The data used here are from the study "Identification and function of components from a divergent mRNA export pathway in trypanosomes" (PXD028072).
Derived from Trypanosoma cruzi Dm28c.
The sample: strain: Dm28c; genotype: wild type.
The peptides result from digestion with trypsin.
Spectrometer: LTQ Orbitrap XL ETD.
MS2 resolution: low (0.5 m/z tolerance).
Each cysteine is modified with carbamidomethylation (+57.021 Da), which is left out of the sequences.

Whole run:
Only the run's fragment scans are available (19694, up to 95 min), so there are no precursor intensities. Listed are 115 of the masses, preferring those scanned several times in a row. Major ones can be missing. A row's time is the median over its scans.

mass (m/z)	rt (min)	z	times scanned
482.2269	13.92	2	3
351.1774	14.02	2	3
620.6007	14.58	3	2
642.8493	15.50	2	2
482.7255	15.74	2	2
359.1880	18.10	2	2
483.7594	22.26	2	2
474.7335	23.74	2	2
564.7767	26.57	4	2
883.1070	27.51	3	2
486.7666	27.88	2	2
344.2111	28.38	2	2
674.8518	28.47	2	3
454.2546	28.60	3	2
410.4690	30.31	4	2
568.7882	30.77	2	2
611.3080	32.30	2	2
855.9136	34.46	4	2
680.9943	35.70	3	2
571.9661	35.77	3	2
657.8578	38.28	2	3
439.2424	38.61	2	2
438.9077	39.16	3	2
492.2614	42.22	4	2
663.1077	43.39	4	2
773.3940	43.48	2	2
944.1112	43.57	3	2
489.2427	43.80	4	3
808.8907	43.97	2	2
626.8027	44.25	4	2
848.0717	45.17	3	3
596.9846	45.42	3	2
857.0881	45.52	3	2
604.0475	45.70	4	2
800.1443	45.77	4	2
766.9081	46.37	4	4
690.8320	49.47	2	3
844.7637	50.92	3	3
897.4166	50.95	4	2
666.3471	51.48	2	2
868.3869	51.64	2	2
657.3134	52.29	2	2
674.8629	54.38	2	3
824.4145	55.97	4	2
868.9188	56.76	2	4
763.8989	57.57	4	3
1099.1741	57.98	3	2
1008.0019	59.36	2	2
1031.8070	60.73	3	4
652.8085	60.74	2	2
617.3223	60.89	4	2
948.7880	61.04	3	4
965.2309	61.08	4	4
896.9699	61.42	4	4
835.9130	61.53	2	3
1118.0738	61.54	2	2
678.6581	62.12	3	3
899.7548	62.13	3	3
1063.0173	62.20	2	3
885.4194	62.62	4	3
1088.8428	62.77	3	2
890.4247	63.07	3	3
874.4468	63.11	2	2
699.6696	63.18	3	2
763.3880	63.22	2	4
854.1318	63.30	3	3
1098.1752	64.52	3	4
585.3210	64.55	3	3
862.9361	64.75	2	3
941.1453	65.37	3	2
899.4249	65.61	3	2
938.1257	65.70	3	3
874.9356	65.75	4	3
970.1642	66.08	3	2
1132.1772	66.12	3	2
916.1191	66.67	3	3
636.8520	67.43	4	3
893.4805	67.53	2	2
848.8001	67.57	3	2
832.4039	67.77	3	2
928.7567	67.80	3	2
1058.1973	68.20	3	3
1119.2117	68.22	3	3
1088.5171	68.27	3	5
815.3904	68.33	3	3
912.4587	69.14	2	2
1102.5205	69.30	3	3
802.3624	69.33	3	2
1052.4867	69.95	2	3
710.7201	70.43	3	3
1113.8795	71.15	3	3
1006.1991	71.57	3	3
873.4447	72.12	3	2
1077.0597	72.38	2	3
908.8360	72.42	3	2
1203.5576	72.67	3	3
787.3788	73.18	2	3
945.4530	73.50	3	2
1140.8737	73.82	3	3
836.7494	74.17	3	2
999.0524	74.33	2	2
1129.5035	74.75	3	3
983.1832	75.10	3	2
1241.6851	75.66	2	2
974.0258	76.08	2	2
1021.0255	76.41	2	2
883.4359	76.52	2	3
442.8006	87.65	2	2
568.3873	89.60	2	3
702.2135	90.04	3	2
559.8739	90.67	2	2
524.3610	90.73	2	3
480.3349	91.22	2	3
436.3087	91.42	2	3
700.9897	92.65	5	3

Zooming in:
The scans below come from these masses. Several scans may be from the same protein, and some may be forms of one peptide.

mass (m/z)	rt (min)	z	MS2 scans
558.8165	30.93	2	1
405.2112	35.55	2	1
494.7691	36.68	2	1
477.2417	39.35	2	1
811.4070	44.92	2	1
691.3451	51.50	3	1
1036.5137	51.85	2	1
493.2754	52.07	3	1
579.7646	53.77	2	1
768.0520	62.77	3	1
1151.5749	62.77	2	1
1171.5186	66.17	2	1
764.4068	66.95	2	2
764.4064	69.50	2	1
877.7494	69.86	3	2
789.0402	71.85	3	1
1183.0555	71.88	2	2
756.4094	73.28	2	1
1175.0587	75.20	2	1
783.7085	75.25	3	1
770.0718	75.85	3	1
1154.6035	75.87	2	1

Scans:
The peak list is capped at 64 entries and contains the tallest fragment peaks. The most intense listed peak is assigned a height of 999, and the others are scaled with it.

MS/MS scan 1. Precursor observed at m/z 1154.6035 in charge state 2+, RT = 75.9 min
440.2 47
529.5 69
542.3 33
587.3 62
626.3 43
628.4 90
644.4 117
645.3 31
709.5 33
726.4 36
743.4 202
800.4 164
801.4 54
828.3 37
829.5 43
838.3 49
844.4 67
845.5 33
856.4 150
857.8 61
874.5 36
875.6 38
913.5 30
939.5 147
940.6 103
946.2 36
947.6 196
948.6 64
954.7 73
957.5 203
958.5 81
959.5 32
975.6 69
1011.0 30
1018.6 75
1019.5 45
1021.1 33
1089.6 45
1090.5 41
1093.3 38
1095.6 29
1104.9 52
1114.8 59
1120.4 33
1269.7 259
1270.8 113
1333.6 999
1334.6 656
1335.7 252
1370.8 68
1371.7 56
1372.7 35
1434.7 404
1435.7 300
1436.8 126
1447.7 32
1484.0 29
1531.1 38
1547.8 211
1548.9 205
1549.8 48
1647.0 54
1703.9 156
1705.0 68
Explained peaks:
440.2	b5-18
529.5	y4
587.3	b6-18
628.4	y5
644.4	b7-18
726.4	y6-17
743.4	y6 or b8-18
800.4	y7
801.4	y7 13C
856.4	b9-18
874.5	b9
947.6	y8
948.6	y8 13C
954.7	y18^2
957.5	b10-18
958.5	b10-18 13C
975.6	b10
1011.0	y19^2
1018.6	y9
1019.5	y9 13C
1089.6	y10
1333.6	y12
1334.6	y12 13C
1434.7	y13
1435.7	y13 13C
1547.8	y14
1548.9	y14 13C
1647.0	y15
1703.9	y16
1705.0	y16 13C
Best hit: EGTLGFGVLTPM[+15.9949]AAFGDVLLQR (confidence 99%)
Source protein: Saccharopine dehydrogenase NADP binding domain-containing protein (C4B63_6g532, A0A2V2VVZ1)

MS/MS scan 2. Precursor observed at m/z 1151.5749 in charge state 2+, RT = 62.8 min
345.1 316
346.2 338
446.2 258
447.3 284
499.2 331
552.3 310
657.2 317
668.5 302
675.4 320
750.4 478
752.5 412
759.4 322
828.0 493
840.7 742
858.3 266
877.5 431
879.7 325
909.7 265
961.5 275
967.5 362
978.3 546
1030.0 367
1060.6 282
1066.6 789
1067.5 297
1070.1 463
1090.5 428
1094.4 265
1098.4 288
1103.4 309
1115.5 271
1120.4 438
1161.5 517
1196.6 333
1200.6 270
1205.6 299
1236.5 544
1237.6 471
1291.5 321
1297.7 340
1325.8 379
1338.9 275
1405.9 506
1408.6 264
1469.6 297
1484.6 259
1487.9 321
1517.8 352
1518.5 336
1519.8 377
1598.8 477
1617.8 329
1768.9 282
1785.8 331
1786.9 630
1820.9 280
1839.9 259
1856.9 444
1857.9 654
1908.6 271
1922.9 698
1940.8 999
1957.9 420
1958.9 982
Explained peaks:
345.1	y3
446.2	y4
552.3	b6-17
668.5	b7
675.4	y7
750.4	b8-17
877.5	y9
961.5	y10-17
967.5	b10
978.3	y10
1066.6	b11
1067.5	b11 13C
1236.5	y12
1237.6	y12 13C
1408.6	b14-17
1768.9	b18-17
1785.8	b18
1839.9	b19-17
1856.9	b19
1957.9	b20
Best hit: VQNAGVVVEAVEETTTGTATPTQ (confidence 90%)
Source protein: Saccharopine dehydrogenase NADP binding domain-containing protein (C4B63_6g532, A0A2V2VVZ1)

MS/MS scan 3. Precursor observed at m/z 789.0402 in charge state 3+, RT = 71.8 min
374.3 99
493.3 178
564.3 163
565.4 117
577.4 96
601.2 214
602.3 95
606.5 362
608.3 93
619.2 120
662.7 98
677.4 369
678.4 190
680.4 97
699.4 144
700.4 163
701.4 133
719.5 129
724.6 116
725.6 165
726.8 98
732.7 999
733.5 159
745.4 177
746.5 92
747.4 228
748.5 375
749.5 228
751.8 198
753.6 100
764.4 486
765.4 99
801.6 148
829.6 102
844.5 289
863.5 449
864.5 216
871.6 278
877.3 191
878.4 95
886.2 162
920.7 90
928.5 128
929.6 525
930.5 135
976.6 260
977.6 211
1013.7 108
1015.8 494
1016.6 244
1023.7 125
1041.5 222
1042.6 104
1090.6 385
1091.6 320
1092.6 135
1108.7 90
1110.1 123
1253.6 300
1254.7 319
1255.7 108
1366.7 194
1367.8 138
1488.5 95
Explained peaks:
493.3	y4
606.5	y5
619.2	y11^2
677.4	y6
678.4	y6 13C
700.4	b13-18^2
719.5	y13^2
747.4	b8-18 or y7-17
764.4	y7
801.6	b15^2
871.6	b17-18^2
886.2	y16^2
920.7	y17-18^2
928.5	b9
929.6	y17^2
1015.8	y19^2
1041.5	b10
1042.6	b10 13C
1090.6	y10-18
1091.6	y10-18 13C
1108.7	y10
1110.1	b21^2
Best hit: DGYTASGLYISECALSALQM[+15.9949]AK (confidence 99%)
Source protein: Saccharopine dehydrogenase NADP binding domain-containing protein (C4B63_6g532, A0A2V2VVZ1)

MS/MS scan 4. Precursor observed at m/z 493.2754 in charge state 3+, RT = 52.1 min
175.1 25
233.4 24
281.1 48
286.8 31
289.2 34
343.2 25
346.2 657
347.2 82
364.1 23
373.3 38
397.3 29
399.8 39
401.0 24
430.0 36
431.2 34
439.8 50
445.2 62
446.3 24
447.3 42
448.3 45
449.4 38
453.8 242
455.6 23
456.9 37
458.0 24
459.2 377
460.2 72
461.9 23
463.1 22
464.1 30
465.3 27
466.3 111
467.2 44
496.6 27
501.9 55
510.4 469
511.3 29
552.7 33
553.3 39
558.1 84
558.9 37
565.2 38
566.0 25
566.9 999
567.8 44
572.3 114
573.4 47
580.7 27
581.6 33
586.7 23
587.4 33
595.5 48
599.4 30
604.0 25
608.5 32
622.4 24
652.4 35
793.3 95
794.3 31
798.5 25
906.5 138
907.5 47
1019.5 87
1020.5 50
Explained peaks:
175.1	y1
289.2	y2
343.2	y6^2
346.2	y3
453.8	b8^2
459.2	y4
460.2	y4 13C
466.3	a4
510.4	b9^2
558.1	b10-18^2 or b10-17^2
566.9	b10^2
572.3	y5
573.4	y5 13C
652.4	b12^2
793.3	b7
794.3	b7 13C
906.5	b8
907.5	b8 13C
1019.5	b9
1020.5	b9 13C
Best hit: IHENLGEILLGNR (confidence 99%)
Source protein: Transmembrane 9 superfamily member (C4B63_7g345, A0A2V2VY04)

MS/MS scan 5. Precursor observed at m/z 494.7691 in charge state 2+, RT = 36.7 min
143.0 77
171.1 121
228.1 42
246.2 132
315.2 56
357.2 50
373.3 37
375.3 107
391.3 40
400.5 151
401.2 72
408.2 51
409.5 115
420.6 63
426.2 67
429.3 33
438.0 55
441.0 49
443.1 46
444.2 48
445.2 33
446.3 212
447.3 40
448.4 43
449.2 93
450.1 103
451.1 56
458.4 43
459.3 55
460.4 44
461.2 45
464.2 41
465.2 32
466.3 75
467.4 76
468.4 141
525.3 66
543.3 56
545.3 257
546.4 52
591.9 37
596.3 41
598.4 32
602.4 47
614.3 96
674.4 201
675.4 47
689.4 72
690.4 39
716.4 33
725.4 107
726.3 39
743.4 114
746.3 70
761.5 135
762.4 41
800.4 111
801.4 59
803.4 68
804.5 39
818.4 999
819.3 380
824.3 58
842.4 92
Explained peaks:
143.0	a2
171.1	b2
228.1	b3
246.2	y2
315.2	b4
375.3	y3
426.2	b5-18
429.3	y4-17
444.2	b5
446.3	y4
447.3	y4 13C
525.3	b6-18
543.3	b6
545.3	y5
546.4	y5 13C
596.3	b7-18
614.3	b7
674.4	y6
675.4	y6 13C
725.4	b8-18
726.3	b8-18 13C
743.4	b8
761.5	y7
762.4	y7 13C
800.4	y8-18
818.4	y8
819.3	y8 13C
824.3	b9-18
842.4	b9
Best hit: GLGSEVAEVK (confidence 99%)
Source protein: Saccharopine dehydrogenase NADP binding domain-containing protein (C4B63_6g532, A0A2V2VVZ1)

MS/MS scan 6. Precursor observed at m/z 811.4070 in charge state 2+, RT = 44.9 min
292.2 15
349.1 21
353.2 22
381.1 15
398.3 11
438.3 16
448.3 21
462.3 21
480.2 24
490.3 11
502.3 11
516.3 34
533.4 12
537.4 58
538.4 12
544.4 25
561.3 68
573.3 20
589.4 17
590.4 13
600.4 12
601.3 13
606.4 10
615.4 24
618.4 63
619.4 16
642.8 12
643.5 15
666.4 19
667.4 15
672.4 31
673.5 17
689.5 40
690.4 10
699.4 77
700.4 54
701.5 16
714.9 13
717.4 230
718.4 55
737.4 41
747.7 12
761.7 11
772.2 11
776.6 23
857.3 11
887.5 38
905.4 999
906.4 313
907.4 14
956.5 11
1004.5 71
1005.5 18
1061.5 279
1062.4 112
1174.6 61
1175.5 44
Explained peaks:
448.3	b4
544.4	b5-17
561.3	b5
618.4	b6
619.4	b6 13C
689.5	a7
699.4	b7-18
717.4	b7
718.4	b7 13C
737.4	y7
887.5	y9-18
905.4	y9
906.4	y9 13C
1004.5	y10
1005.5	y10 13C
1061.5	y11
1062.4	y11 13C
1174.6	y12
1175.5	y12 13C
Best hit: VGYQLGVPAASDESTK (confidence 90%)
Source protein: Transmembrane 9 superfamily member (C4B63_7g345, A0A2V2VY04)

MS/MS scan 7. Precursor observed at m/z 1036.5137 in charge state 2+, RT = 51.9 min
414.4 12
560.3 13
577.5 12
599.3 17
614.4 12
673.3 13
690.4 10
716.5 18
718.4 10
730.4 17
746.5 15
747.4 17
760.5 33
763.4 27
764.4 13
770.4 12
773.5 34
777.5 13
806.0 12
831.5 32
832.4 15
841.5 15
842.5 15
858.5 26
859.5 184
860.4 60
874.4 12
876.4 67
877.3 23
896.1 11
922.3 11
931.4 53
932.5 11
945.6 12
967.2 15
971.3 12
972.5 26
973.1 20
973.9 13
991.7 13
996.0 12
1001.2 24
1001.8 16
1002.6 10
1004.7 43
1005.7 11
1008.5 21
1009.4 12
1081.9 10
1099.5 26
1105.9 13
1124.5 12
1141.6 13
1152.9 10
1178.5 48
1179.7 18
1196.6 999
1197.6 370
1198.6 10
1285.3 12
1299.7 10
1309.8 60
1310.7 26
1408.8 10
Explained peaks:
763.4	b6
764.4	b6 13C
773.5	y7
858.5	b7-18
859.5	b7-17
860.4	b7-17 13C
876.4	b7
877.3	b7 13C
931.4	y9
932.5	y9 13C
1099.5	y11
1178.5	y12-18
1196.6	y12
1197.6	y12 13C
1309.8	y13
1310.7	y13 13C
Best hit: YVAENWLPPAGTGPTQSQR (confidence 99%)
Source protein: Saccharopine dehydrogenase NADP binding domain-containing protein (C4B63_6g532, A0A2V2VVZ1)

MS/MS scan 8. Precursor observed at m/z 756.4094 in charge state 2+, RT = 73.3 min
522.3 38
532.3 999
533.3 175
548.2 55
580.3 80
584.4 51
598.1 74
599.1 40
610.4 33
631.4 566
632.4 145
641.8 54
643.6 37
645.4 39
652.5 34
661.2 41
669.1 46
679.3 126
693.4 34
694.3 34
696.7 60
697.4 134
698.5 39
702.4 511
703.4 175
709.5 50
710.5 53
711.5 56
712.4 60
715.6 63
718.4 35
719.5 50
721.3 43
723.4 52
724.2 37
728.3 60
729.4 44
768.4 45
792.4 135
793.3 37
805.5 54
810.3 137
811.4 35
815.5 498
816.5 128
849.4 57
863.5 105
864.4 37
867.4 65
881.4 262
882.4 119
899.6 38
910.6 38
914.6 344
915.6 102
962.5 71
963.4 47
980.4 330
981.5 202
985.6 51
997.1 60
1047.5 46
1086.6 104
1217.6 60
Explained peaks:
532.3	y4
533.3	y4 13C
598.1	b5
631.4	y5
632.4	y5 13C
679.3	b6-18
702.4	y6
703.4	y6 13C
792.4	b7-18
793.3	b7-18 13C
810.3	b7
811.4	b7 13C
815.5	y7
816.5	y7 13C
863.5	b8-18
864.4	b8-18 13C
881.4	b8
882.4	b8 13C
914.6	y8
915.6	y8 13C
962.5	b9-18
963.4	b9-18 13C
980.4	b9
981.5	b9 13C
985.6	y9
1086.6	y10
1217.6	y11
Best hit: YMMTAVLAVPFLR (confidence 99%)
Source protein: Saccharopine dehydrogenase NADP binding domain-containing protein (C4B63_6g532, A0A2V2VVZ1)

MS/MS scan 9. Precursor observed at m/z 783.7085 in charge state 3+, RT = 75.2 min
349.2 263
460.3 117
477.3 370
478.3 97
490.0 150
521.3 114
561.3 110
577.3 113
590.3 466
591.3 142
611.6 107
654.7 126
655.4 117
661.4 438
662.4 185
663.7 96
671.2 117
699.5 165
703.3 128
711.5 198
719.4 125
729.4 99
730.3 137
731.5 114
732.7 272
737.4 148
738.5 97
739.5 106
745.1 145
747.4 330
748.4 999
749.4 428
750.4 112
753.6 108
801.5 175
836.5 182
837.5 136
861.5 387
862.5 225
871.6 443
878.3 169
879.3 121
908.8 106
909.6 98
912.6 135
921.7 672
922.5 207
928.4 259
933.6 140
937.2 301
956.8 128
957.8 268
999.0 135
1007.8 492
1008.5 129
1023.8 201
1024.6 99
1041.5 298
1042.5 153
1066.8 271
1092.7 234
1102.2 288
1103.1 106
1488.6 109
Relative to scan 3, the neutral mass is about 16.00 Da lighter. Recurring here: that scan's b9, b10 and b15^2. Shifted by that mass, divided by the ion's charge: that scan's b21^2 to 1102.2, y4 to 477.3, y5 to 590.3, y6 to 661.4, y7 to 748.4.
Explained peaks:
349.2	y3
460.3	y4-17
477.3	y4
478.3	y4 13C
577.3	b6-18
590.3	y5
591.3	y5 13C
611.6	y11^2
654.7	y12^2
661.4	y6
662.4	y6 13C
711.5	y13^2
745.1	b14^2
747.4	b8-18
748.4	y7
749.4	y7 13C
801.5	b15^2
861.5	y8
862.5	y8 13C
871.6	b17-18^2
912.6	y17-18^2
921.7	y17^2
928.4	b9
937.2	b18^2
1007.8	y19^2
1041.5	b10
1042.5	b10 13C
1066.8	b20^2
1102.2	b21^2
1488.6	b14
Best hit: DGYTASGLYISECALSALQMAK (confidence 99%)
Source protein: Saccharopine dehydrogenase NADP binding domain-containing protein (C4B63_6g532, A0A2V2VVZ1)

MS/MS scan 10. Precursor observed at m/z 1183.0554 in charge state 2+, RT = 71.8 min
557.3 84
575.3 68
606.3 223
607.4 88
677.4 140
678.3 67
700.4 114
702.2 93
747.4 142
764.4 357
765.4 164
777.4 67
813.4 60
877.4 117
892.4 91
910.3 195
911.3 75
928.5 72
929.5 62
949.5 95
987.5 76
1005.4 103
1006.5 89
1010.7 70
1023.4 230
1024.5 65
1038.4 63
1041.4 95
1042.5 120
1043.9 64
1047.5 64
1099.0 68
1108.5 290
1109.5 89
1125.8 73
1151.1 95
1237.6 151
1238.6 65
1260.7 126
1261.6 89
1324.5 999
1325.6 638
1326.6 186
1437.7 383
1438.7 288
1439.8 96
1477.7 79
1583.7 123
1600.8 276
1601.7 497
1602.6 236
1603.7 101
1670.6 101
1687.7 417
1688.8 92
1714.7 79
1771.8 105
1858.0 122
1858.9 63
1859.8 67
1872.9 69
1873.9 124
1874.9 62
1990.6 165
Same neutral mass as scan 3, in a different charge state and at about the same time. Recurring here: that scan's b9, b10, y5, y6, y7 and y10.
Explained peaks:
606.3	y5
607.4	y5 13C
677.4	y6
678.3	y6 13C
747.4	y7-17 or b8-18
764.4	y7
877.4	y8
910.3	b9-18
911.3	b9-18 13C
928.5	b9
1023.4	b10-18
1041.4	b10
1108.5	y10
1109.5	y10 13C
1125.8	y21^2
1237.6	y11
1238.6	y11 13C
1324.5	y12
1325.6	y12 13C
1437.7	y13
1438.7	y13 13C
1583.7	b15-18 or y14-17
1600.8	y14
1601.7	b15
1602.6	b15 13C
1858.0	y17
1858.9	y17 13C
1872.9	b18
Best hit: DGYTASGLYISECALSALQM[+15.9949]AK (confidence 99%)
Source protein: Saccharopine dehydrogenase NADP binding domain-containing protein (C4B63_6g532, A0A2V2VVZ1)

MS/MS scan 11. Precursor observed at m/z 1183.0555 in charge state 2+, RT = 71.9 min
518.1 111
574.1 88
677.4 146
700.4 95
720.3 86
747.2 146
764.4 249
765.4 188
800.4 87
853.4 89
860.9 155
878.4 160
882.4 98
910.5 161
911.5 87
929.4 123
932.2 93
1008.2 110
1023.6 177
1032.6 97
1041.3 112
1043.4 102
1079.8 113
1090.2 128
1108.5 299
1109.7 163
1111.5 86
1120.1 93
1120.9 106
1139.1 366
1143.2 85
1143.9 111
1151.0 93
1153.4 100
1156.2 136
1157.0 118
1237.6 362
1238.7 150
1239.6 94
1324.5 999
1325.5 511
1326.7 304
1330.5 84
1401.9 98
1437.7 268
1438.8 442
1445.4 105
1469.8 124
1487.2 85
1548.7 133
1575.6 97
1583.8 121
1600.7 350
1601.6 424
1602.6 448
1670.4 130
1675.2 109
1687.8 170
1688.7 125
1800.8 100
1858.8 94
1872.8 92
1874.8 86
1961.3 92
Same precursor as scan 10 and at about the same time. Recurring here: scan 10's b18, y6, y7, y10, y11, y12, y13 and y14.
Explained peaks:
677.4	y6
747.2	b8-18
764.4	y7
910.5	b9-18
911.5	b9-18 13C
929.4	y17^2
1023.6	b10-18
1108.5	y10
1109.7	y10 13C
1237.6	y11
1238.7	y11 13C
1324.5	y12
1325.5	y12 13C
1437.7	y13
1583.8	y14-17 or b15-18
1600.7	y14
1601.6	b15
1602.6	b15 13C
1872.8	b18
Best hit: DGYTASGLYISECALSALQM[+15.9949]AK (confidence 90%)
Source protein: Saccharopine dehydrogenase NADP binding domain-containing protein (C4B63_6g532, A0A2V2VVZ1)

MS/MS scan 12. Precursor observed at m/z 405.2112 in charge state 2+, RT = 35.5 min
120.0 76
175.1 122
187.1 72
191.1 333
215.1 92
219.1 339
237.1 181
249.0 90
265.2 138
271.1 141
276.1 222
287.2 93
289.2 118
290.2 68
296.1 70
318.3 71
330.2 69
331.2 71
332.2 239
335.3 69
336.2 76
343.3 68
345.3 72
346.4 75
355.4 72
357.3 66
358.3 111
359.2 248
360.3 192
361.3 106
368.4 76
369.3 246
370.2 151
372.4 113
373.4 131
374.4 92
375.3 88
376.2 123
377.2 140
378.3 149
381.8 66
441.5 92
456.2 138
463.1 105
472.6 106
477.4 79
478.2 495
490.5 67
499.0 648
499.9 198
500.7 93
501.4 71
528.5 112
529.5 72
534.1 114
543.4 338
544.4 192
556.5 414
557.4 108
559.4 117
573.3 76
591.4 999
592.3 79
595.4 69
Explained peaks:
120.0	immonium F
175.1	y1
191.1	a2
219.1	b2
276.1	y2
296.1	y5^2
332.2	b3
478.2	y4
573.3	y5-18
591.4	y5
592.3	y5 13C
Best hit: AFLSDTR (confidence 65%)
Source protein: Saccharopine dehydrogenase NADP binding domain-containing protein (C4B63_6g532, A0A2V2VVZ1), if the peptide is right

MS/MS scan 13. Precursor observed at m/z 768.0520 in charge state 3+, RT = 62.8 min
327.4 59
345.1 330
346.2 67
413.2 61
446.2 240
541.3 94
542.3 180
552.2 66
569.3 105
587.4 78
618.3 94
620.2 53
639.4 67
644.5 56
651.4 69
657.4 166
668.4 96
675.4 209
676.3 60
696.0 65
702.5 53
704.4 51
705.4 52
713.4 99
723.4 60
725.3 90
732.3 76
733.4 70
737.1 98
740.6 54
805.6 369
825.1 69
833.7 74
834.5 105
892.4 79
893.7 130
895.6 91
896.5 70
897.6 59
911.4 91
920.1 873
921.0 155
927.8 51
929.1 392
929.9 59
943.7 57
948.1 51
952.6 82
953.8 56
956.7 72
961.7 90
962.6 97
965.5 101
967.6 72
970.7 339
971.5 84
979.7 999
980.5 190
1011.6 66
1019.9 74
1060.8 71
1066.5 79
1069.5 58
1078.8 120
Same neutral mass as scan 2, at another charge and at about the same time. The peaks in common include that scan's b7, b10, y3, y4 and y7.
Explained peaks:
345.1	y3
413.2	b4
446.2	y4
541.3	a6
552.2	b6-17
569.3	b6
618.3	y6
651.4	b7-17
657.4	y7-18
668.4	b7
675.4	y7
676.3	y7 13C
713.4	b14^2
805.6	b16-18^2
893.7	b18^2
920.1	b19-18^2
929.1	b19^2
967.6	b10
970.7	b20-18^2
979.7	b20^2
1069.5	b22-18^2
1078.8	b22^2
Best hit: VQNAGVVVEAVEETTTGTATPTQ (confidence 90%)
Source protein: Saccharopine dehydrogenase NADP binding domain-containing protein (C4B63_6g532, A0A2V2VVZ1)

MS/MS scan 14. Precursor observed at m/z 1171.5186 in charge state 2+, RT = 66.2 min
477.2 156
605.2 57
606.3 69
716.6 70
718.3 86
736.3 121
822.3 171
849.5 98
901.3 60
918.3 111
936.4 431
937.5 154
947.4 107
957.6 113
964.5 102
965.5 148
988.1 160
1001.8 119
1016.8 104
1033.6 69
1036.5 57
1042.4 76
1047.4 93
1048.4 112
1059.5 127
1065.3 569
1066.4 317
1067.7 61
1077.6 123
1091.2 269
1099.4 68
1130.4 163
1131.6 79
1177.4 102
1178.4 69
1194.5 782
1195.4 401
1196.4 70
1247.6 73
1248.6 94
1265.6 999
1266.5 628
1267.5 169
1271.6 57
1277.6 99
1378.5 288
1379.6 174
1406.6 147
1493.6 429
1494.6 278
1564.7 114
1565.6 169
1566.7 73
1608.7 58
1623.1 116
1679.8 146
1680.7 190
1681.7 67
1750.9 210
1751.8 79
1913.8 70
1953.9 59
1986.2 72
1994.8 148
Explained peaks:
477.2	y4
606.3	y5
718.3	y6-17
822.3	y7
849.5	b8
918.3	y8-18
936.4	y8
937.5	y8 13C
947.4	b9-17
957.6	y17^2
964.5	b9
1047.4	y9-18
1048.4	y9-17 or y19-18^2
1059.5	b10-18
1065.3	y9
1066.4	y9 13C
1077.6	b10
1130.4	b11-18
1131.6	b11-18 13C
1177.4	y10-17
1178.4	y10-17 13C
1194.5	y10
1195.4	y10 13C
1247.6	y11-18
1265.6	y11
1266.5	y11 13C
1277.6	b12
1378.5	y12
1379.6	y12 13C
1406.6	b13
1493.6	y13
1494.6	y13 13C
1564.7	y14
1679.8	y15
1680.7	y15 13C
1913.8	y17
Best hit: DLLSYADADLAEENSEESGWK (confidence 99%)
Source protein: Transmembrane 9 superfamily member (C4B63_7g345, A0A2V2VY04)

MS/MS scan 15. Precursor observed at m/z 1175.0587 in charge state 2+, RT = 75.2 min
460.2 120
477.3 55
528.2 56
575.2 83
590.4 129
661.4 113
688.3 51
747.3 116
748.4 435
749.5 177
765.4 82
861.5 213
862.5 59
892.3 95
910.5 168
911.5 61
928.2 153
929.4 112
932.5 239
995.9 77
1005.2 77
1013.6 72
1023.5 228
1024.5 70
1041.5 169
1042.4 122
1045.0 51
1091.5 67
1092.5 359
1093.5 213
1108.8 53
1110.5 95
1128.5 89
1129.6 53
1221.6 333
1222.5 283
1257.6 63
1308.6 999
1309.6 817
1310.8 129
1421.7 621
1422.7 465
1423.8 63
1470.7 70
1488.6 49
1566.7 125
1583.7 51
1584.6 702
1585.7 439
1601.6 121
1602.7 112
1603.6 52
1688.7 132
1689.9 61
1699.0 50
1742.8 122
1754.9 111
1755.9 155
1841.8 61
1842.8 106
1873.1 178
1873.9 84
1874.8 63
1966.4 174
Same neutral mass as scan 9, in a different charge state and at about the same time. Recurring here: scan 9's b10, b14, y4, y5, y6, y7 and y8.
Explained peaks:
460.2	y4-17
477.3	y4
590.4	y5
661.4	y6
747.3	b8-18
748.4	y7
749.5	y7 13C
765.4	b8
861.5	y8
862.5	y8 13C
910.5	b9-18
911.5	b9-18 13C
932.5	y9
1013.6	a10
1023.5	b10-18
1024.5	b10-18 13C
1041.5	b10
1042.4	b10 13C
1092.5	y10
1093.5	y10 13C
1110.5	b11-18
1128.5	b11
1129.6	b11 13C
1221.6	y11
1222.5	y11 13C
1257.6	b12
1308.6	y12
1309.6	y12 13C
1421.7	y13
1422.7	y13 13C
1470.7	b14-18
1488.6	b14
1566.7	y14-18
1583.7	b15-18
1584.6	y14
1585.7	y14 13C
1601.6	b15
1602.7	b15 13C
1688.7	b16
1689.9	b16 13C
1754.9	y16
1841.8	y17
Best hit: DGYTASGLYISECALSALQMAK (confidence 99%)
Source protein: Saccharopine dehydrogenase NADP binding domain-containing protein (C4B63_6g532, A0A2V2VVZ1)

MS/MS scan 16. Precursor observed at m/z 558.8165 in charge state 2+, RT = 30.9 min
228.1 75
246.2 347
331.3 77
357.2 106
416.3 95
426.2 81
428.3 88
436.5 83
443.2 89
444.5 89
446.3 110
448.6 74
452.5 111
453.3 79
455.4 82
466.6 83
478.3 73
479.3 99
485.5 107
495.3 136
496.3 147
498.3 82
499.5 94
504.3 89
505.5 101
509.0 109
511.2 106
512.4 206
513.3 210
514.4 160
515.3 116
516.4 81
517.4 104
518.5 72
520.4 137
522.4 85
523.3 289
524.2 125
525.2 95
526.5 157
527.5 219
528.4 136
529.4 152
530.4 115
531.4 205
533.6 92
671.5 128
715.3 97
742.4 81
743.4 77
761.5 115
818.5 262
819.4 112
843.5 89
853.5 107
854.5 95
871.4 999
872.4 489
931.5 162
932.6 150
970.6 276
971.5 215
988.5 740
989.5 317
Compared with scan 5, this peptide measures about 128.09 Da heavier. Shared peaks include scan 5's y2, y4, y7 and y8. Shifted by that mass: scan 5's b6 to 671.5 (b7 here), b7 to 742.4 (b8 here), b8 to 871.4 (b9 here), b9 to 970.6 (b10 here).
Explained peaks:
228.1	y2-18
246.2	y2
357.2	y3-18
426.2	b5-17
428.3	y4-18
446.3	y4
671.5	b7
742.4	b8
761.5	y7
818.5	y8
819.4	y8 13C
853.5	b9-18
871.4	b9
872.4	b9 13C
931.5	y9
970.6	b10
988.5	y10
989.5	y10 13C
Best hit: KGLGSEVAEVK (confidence 99%)
Source protein: Saccharopine dehydrogenase NADP binding domain-containing protein (C4B63_6g532, A0A2V2VVZ1)

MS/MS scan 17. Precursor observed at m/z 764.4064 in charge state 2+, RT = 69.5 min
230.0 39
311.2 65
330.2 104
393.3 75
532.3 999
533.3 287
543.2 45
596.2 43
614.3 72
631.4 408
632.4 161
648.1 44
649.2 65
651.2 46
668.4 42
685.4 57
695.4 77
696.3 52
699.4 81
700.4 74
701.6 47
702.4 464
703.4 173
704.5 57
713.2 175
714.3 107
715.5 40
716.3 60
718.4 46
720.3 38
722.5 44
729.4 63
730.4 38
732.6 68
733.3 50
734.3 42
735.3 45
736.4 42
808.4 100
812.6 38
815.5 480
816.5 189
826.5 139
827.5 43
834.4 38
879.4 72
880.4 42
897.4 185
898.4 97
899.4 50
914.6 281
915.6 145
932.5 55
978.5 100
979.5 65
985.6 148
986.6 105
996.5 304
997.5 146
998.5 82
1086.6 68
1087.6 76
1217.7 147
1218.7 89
Relative to scan 8, this peptide measures about 15.99 Da heavier. The peaks in common include that scan's y4, y5, y6, y7, y8, y9 and y11. Shifted by that mass: scan 8's b7 to 826.5, b8 to 897.4, b9 to 996.5.
Explained peaks:
311.2	b2
532.3	y4
533.3	y4 13C
543.2	b4
596.2	b5-18
631.4	y5
632.4	y5 13C
685.4	y6-17
695.4	b6-18
702.4	y6
703.4	y6 13C
713.2	b6
808.4	b7-18
815.5	y7
816.5	y7 13C
826.5	b7
827.5	b7 13C
879.4	b8-18
880.4	b8-18 13C
897.4	b8
898.4	b8 13C
914.6	y8
915.6	y8 13C
978.5	b9-18
979.5	b9-18 13C
985.6	y9
986.6	y9 13C
996.5	b9
997.5	b9 13C
1217.7	y11
1218.7	y11 13C
Best hit: YM[+15.9949]MTAVLAVPFLR (confidence 98%)
Source protein: Saccharopine dehydrogenase NADP binding domain-containing protein (C4B63_6g532, A0A2V2VVZ1)

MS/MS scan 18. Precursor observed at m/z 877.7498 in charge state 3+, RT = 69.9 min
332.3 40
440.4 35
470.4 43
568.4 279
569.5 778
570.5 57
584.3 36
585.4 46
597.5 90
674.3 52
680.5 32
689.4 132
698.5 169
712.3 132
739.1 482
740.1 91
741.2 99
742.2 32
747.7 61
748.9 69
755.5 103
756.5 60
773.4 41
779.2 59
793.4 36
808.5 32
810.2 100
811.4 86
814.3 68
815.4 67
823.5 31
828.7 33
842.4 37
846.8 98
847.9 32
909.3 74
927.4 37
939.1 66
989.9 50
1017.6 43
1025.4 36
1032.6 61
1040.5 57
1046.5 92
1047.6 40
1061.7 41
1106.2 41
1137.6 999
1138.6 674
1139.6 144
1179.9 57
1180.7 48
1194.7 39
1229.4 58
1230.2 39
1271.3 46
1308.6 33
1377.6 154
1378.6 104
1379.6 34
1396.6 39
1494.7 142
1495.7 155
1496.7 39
Explained peaks:
568.4	b6
569.5	y10^2
584.3	y4
597.5	b11^2
689.4	b13-18^2
698.5	b13^2 or y5
739.1	b14-18^2
755.5	y6
756.5	y6 13C
793.4	y14^2
939.1	b18^2
1032.6	y18^2
1040.5	y9
1046.5	b10
1047.6	b10 13C
1106.2	b21^2
1137.6	y10
1308.6	b12
1377.6	b13-18
1378.6	b13-18 13C
1494.7	b14
1495.7	b14 13C
Best hit: QGVALVSCCAFDSVPGDLGNYFVR (confidence 90%)
Source protein: Saccharopine dehydrogenase NADP binding domain-containing protein (C4B63_6g532, A0A2V2VVZ1)

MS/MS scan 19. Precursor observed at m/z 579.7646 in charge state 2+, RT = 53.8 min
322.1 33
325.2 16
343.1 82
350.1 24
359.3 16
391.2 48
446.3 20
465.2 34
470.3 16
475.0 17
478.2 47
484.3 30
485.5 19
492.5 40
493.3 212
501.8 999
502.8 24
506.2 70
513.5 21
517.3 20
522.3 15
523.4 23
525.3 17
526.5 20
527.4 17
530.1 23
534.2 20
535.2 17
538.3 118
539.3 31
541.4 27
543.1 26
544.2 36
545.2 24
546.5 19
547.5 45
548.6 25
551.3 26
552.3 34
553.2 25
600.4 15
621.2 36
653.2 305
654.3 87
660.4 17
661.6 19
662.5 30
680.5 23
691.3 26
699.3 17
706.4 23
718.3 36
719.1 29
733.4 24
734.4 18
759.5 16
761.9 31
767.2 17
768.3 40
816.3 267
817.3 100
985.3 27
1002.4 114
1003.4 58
Explained peaks:
343.1	b3
391.2	y3
478.2	a4
501.8	y7^2
506.2	b4
538.3	y4
539.3	y4 13C
551.3	y8^2
621.2	b5
653.2	y5
654.3	y5 13C
768.3	b6
816.3	y6
817.3	y6 13C
985.3	y7-17
1002.4	y7
1003.4	y7 13C
Best hit: GVWYDFSER (confidence 99%)
Source protein: Saccharopine dehydrogenase NADP binding domain-containing protein (C4B63_6g532, A0A2V2VVZ1)

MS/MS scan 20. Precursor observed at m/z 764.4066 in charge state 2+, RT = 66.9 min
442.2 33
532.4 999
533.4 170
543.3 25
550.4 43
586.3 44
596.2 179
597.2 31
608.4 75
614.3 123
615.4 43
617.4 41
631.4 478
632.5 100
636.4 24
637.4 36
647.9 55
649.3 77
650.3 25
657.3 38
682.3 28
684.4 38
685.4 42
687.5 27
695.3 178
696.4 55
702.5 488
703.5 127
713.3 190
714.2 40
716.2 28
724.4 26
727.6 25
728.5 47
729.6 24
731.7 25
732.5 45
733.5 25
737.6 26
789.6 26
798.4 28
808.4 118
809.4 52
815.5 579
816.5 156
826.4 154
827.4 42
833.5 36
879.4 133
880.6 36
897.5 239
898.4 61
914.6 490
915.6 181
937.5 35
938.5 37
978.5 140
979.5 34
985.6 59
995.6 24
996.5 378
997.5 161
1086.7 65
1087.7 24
Same precursor as scan 17, but 3 min earlier. A modification may sit on another residue here, which would move the fragments between the two sites. Shared peaks include scan 17's b8, b9, y4, y5, y6, y7, y8 and y9.
Explained peaks:
442.2	b3
532.4	y4
533.4	y4 13C
543.3	b4
586.3	a5
596.2	b5-18
597.2	b5-18 13C
614.3	b5
615.4	b5 13C
631.4	y5
632.5	y5 13C
695.3	b6-18
696.4	b6-18 13C
702.5	y6
703.5	y6 13C
713.3	b6
714.2	b6 13C
808.4	b7-18
809.4	b7-18 13C
815.5	y7
816.5	y7 13C
826.4	b7
827.4	b7 13C
879.4	b8-18
880.6	b8-18 13C
897.5	b8
898.4	b8 13C
914.6	y8
915.6	y8 13C
978.5	b9-18
979.5	b9-18 13C
985.6	y9
996.5	b9
997.5	b9 13C
1086.7	y10
1087.7	y10 13C
Best hit: YMM[+15.9949]TAVLAVPFLR (confidence 95%)
Source protein: Saccharopine dehydrogenase NADP binding domain-containing protein (C4B63_6g532, A0A2V2VVZ1)

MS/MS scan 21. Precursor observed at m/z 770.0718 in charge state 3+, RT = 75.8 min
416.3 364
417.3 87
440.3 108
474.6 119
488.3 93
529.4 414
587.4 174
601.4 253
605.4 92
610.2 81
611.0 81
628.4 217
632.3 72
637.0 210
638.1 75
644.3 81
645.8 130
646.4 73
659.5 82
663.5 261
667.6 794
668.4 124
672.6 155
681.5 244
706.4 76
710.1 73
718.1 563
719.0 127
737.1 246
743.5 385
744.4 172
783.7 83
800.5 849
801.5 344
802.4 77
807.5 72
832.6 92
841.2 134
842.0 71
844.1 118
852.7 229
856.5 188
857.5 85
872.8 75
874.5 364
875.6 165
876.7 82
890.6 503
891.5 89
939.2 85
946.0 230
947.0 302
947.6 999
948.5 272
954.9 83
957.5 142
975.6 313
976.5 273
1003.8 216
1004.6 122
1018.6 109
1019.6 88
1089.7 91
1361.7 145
The same neutral mass as scan 1, at another charge and at about the same time. The peaks in common include that scan's b9, b10, y4, y5, y7, y8, y9 and y10.
Explained peaks:
416.3	y3
417.3	y3 13C
440.3	b5-18
529.4	y4
601.4	b12-18^2
605.4	b6
628.4	y5
637.0	b13-18^2
644.3	b7-18
645.8	b13^2
667.6	y12^2
681.5	b14^2
718.1	y13^2
743.5	y6
744.4	y6 13C
783.7	b16^2
800.5	y7
801.5	y7 13C
841.2	b17^2
852.7	y16^2
856.5	b9-18
857.5	b9-18 13C
874.5	b9
875.6	b9 13C
890.6	b18^2
947.0	b19^2
947.6	y8
948.5	y8 13C
957.5	b10-18
975.6	b10
1003.8	b20^2
1018.6	y9
1019.6	y9 13C
1089.7	y10
1361.7	b14
Best hit: EGTLGFGVLTPM[+15.9949]AAFGDVLLQR (confidence 99%)
Source protein: Saccharopine dehydrogenase NADP binding domain-containing protein (C4B63_6g532, A0A2V2VVZ1)

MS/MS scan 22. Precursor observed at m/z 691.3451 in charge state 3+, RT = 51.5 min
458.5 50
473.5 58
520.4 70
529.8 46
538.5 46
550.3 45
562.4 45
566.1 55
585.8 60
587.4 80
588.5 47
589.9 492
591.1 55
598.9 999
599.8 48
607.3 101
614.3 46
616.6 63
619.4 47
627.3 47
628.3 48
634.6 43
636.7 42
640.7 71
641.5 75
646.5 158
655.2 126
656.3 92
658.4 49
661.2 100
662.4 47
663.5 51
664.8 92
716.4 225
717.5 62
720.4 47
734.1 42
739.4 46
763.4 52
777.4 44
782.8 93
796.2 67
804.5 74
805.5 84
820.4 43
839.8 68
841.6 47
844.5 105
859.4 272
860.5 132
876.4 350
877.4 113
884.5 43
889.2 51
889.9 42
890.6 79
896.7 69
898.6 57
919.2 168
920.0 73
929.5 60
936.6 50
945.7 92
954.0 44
Explained peaks:
589.9	y12-18^2
598.9	y12^2
619.4	y5
646.5	y13-18^2
655.2	y13^2
716.4	y6
717.5	y6 13C
763.4	b6
805.5	y15^2
859.4	b7-17
860.5	b7-17 13C
876.4	b7
877.4	b7 13C
Best hit: YVAENWLPPAGTGPTQSQR (confidence 90%)
Source protein: Saccharopine dehydrogenase NADP binding domain-containing protein (C4B63_6g532, A0A2V2VVZ1)

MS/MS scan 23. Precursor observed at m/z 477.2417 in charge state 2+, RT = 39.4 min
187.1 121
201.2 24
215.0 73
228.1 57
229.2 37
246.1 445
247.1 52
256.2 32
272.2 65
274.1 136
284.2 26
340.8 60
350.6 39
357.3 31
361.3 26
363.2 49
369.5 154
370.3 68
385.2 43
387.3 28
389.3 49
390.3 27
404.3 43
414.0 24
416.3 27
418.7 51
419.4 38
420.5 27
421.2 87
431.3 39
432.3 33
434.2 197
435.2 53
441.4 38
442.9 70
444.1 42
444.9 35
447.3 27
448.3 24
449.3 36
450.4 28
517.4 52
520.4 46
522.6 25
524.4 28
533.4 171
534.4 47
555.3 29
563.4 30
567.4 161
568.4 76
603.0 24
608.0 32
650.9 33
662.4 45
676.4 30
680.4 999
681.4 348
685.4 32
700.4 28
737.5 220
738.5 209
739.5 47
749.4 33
Explained peaks:
246.1	a2
256.2	b2-18
274.1	b2
363.2	y3
421.2	b3
434.2	y4
435.2	y4 13C
533.4	y5
534.4	y5 13C
662.4	y6-18
680.4	y6
681.4	y6 13C
Best hit: CIFVATDK (confidence 95%)
Source protein: Saccharopine dehydrogenase NADP binding domain-containing protein (C4B63_6g532, A0A2V2VVZ1)

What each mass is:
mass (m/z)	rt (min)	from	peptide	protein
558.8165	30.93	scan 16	KGLGSEVAEVK	Saccharopine dehydrogenase NADP binding domain-containing protein (A0A2V2VVZ1)
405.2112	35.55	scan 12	AFLSDTR (uncertain)	Saccharopine dehydrogenase NADP binding domain-containing protein (A0A2V2VVZ1), if the peptide is right
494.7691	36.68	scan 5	GLGSEVAEVK	Saccharopine dehydrogenase NADP binding domain-containing protein (A0A2V2VVZ1)
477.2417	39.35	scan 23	CIFVATDK	Saccharopine dehydrogenase NADP binding domain-containing protein (A0A2V2VVZ1)
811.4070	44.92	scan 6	VGYQLGVPAASDESTK	Transmembrane 9 superfamily member (A0A2V2VY04)
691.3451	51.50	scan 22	YVAENWLPPAGTGPTQSQR	Saccharopine dehydrogenase NADP binding domain-containing protein (A0A2V2VVZ1)
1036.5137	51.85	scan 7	YVAENWLPPAGTGPTQSQR	Saccharopine dehydrogenase NADP binding domain-containing protein (A0A2V2VVZ1)
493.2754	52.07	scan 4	IHENLGEILLGNR	Transmembrane 9 superfamily member (A0A2V2VY04)
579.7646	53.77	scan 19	GVWYDFSER	Saccharopine dehydrogenase NADP binding domain-containing protein (A0A2V2VVZ1)
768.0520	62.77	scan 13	VQNAGVVVEAVEETTTGTATPTQ	Saccharopine dehydrogenase NADP binding domain-containing protein (A0A2V2VVZ1)
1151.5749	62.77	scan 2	VQNAGVVVEAVEETTTGTATPTQ	Saccharopine dehydrogenase NADP binding domain-containing protein (A0A2V2VVZ1)
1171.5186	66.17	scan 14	DLLSYADADLAEENSEESGWK	Transmembrane 9 superfamily member (A0A2V2VY04)
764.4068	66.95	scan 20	YMM[+15.9949]TAVLAVPFLR	Saccharopine dehydrogenase NADP binding domain-containing protein (A0A2V2VVZ1)
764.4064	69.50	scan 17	YM[+15.9949]MTAVLAVPFLR	Saccharopine dehydrogenase NADP binding domain-containing protein (A0A2V2VVZ1)
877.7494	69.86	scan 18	QGVALVSCCAFDSVPGDLGNYFVR	Saccharopine dehydrogenase NADP binding domain-containing protein (A0A2V2VVZ1)
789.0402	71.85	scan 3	DGYTASGLYISECALSALQM[+15.9949]AK	Saccharopine dehydrogenase NADP binding domain-containing protein (A0A2V2VVZ1)
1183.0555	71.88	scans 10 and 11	DGYTASGLYISECALSALQM[+15.9949]AK	Saccharopine dehydrogenase NADP binding domain-containing protein (A0A2V2VVZ1)
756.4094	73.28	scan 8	YMMTAVLAVPFLR	Saccharopine dehydrogenase NADP binding domain-containing protein (A0A2V2VVZ1)
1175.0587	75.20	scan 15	DGYTASGLYISECALSALQMAK	Saccharopine dehydrogenase NADP binding domain-containing protein (A0A2V2VVZ1)
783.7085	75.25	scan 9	DGYTASGLYISECALSALQMAK	Saccharopine dehydrogenase NADP binding domain-containing protein (A0A2V2VVZ1)
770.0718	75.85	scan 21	EGTLGFGVLTPM[+15.9949]AAFGDVLLQR	Saccharopine dehydrogenase NADP binding domain-containing protein (A0A2V2VVZ1)
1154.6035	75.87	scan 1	EGTLGFGVLTPM[+15.9949]AAFGDVLLQR	Saccharopine dehydrogenase NADP binding domain-containing protein (A0A2V2VVZ1)

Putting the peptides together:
- Scans 1, 2, 3, 5, 7, 8, 9, 10, 11, 13, 15, 16, 17, 18, 19, 20, 21, 22 and 23: 10 peptides of Saccharopine dehydrogenase NADP binding domain-containing protein (C4B63_6g532, A0A2V2VVZ1). These scans cover residues 128-162, 213-221, 269-281, 283-301, 308-315 and 330-396 of its 396 residues. Scan 12 may belong here too.
- Scans 4, 6 and 14: 3 peptides of Transmembrane 9 superfamily member (C4B63_7g345, A0A2V2VY04). These scans cover residues 77-89, 155-170 and 296-316 of its 558 residues.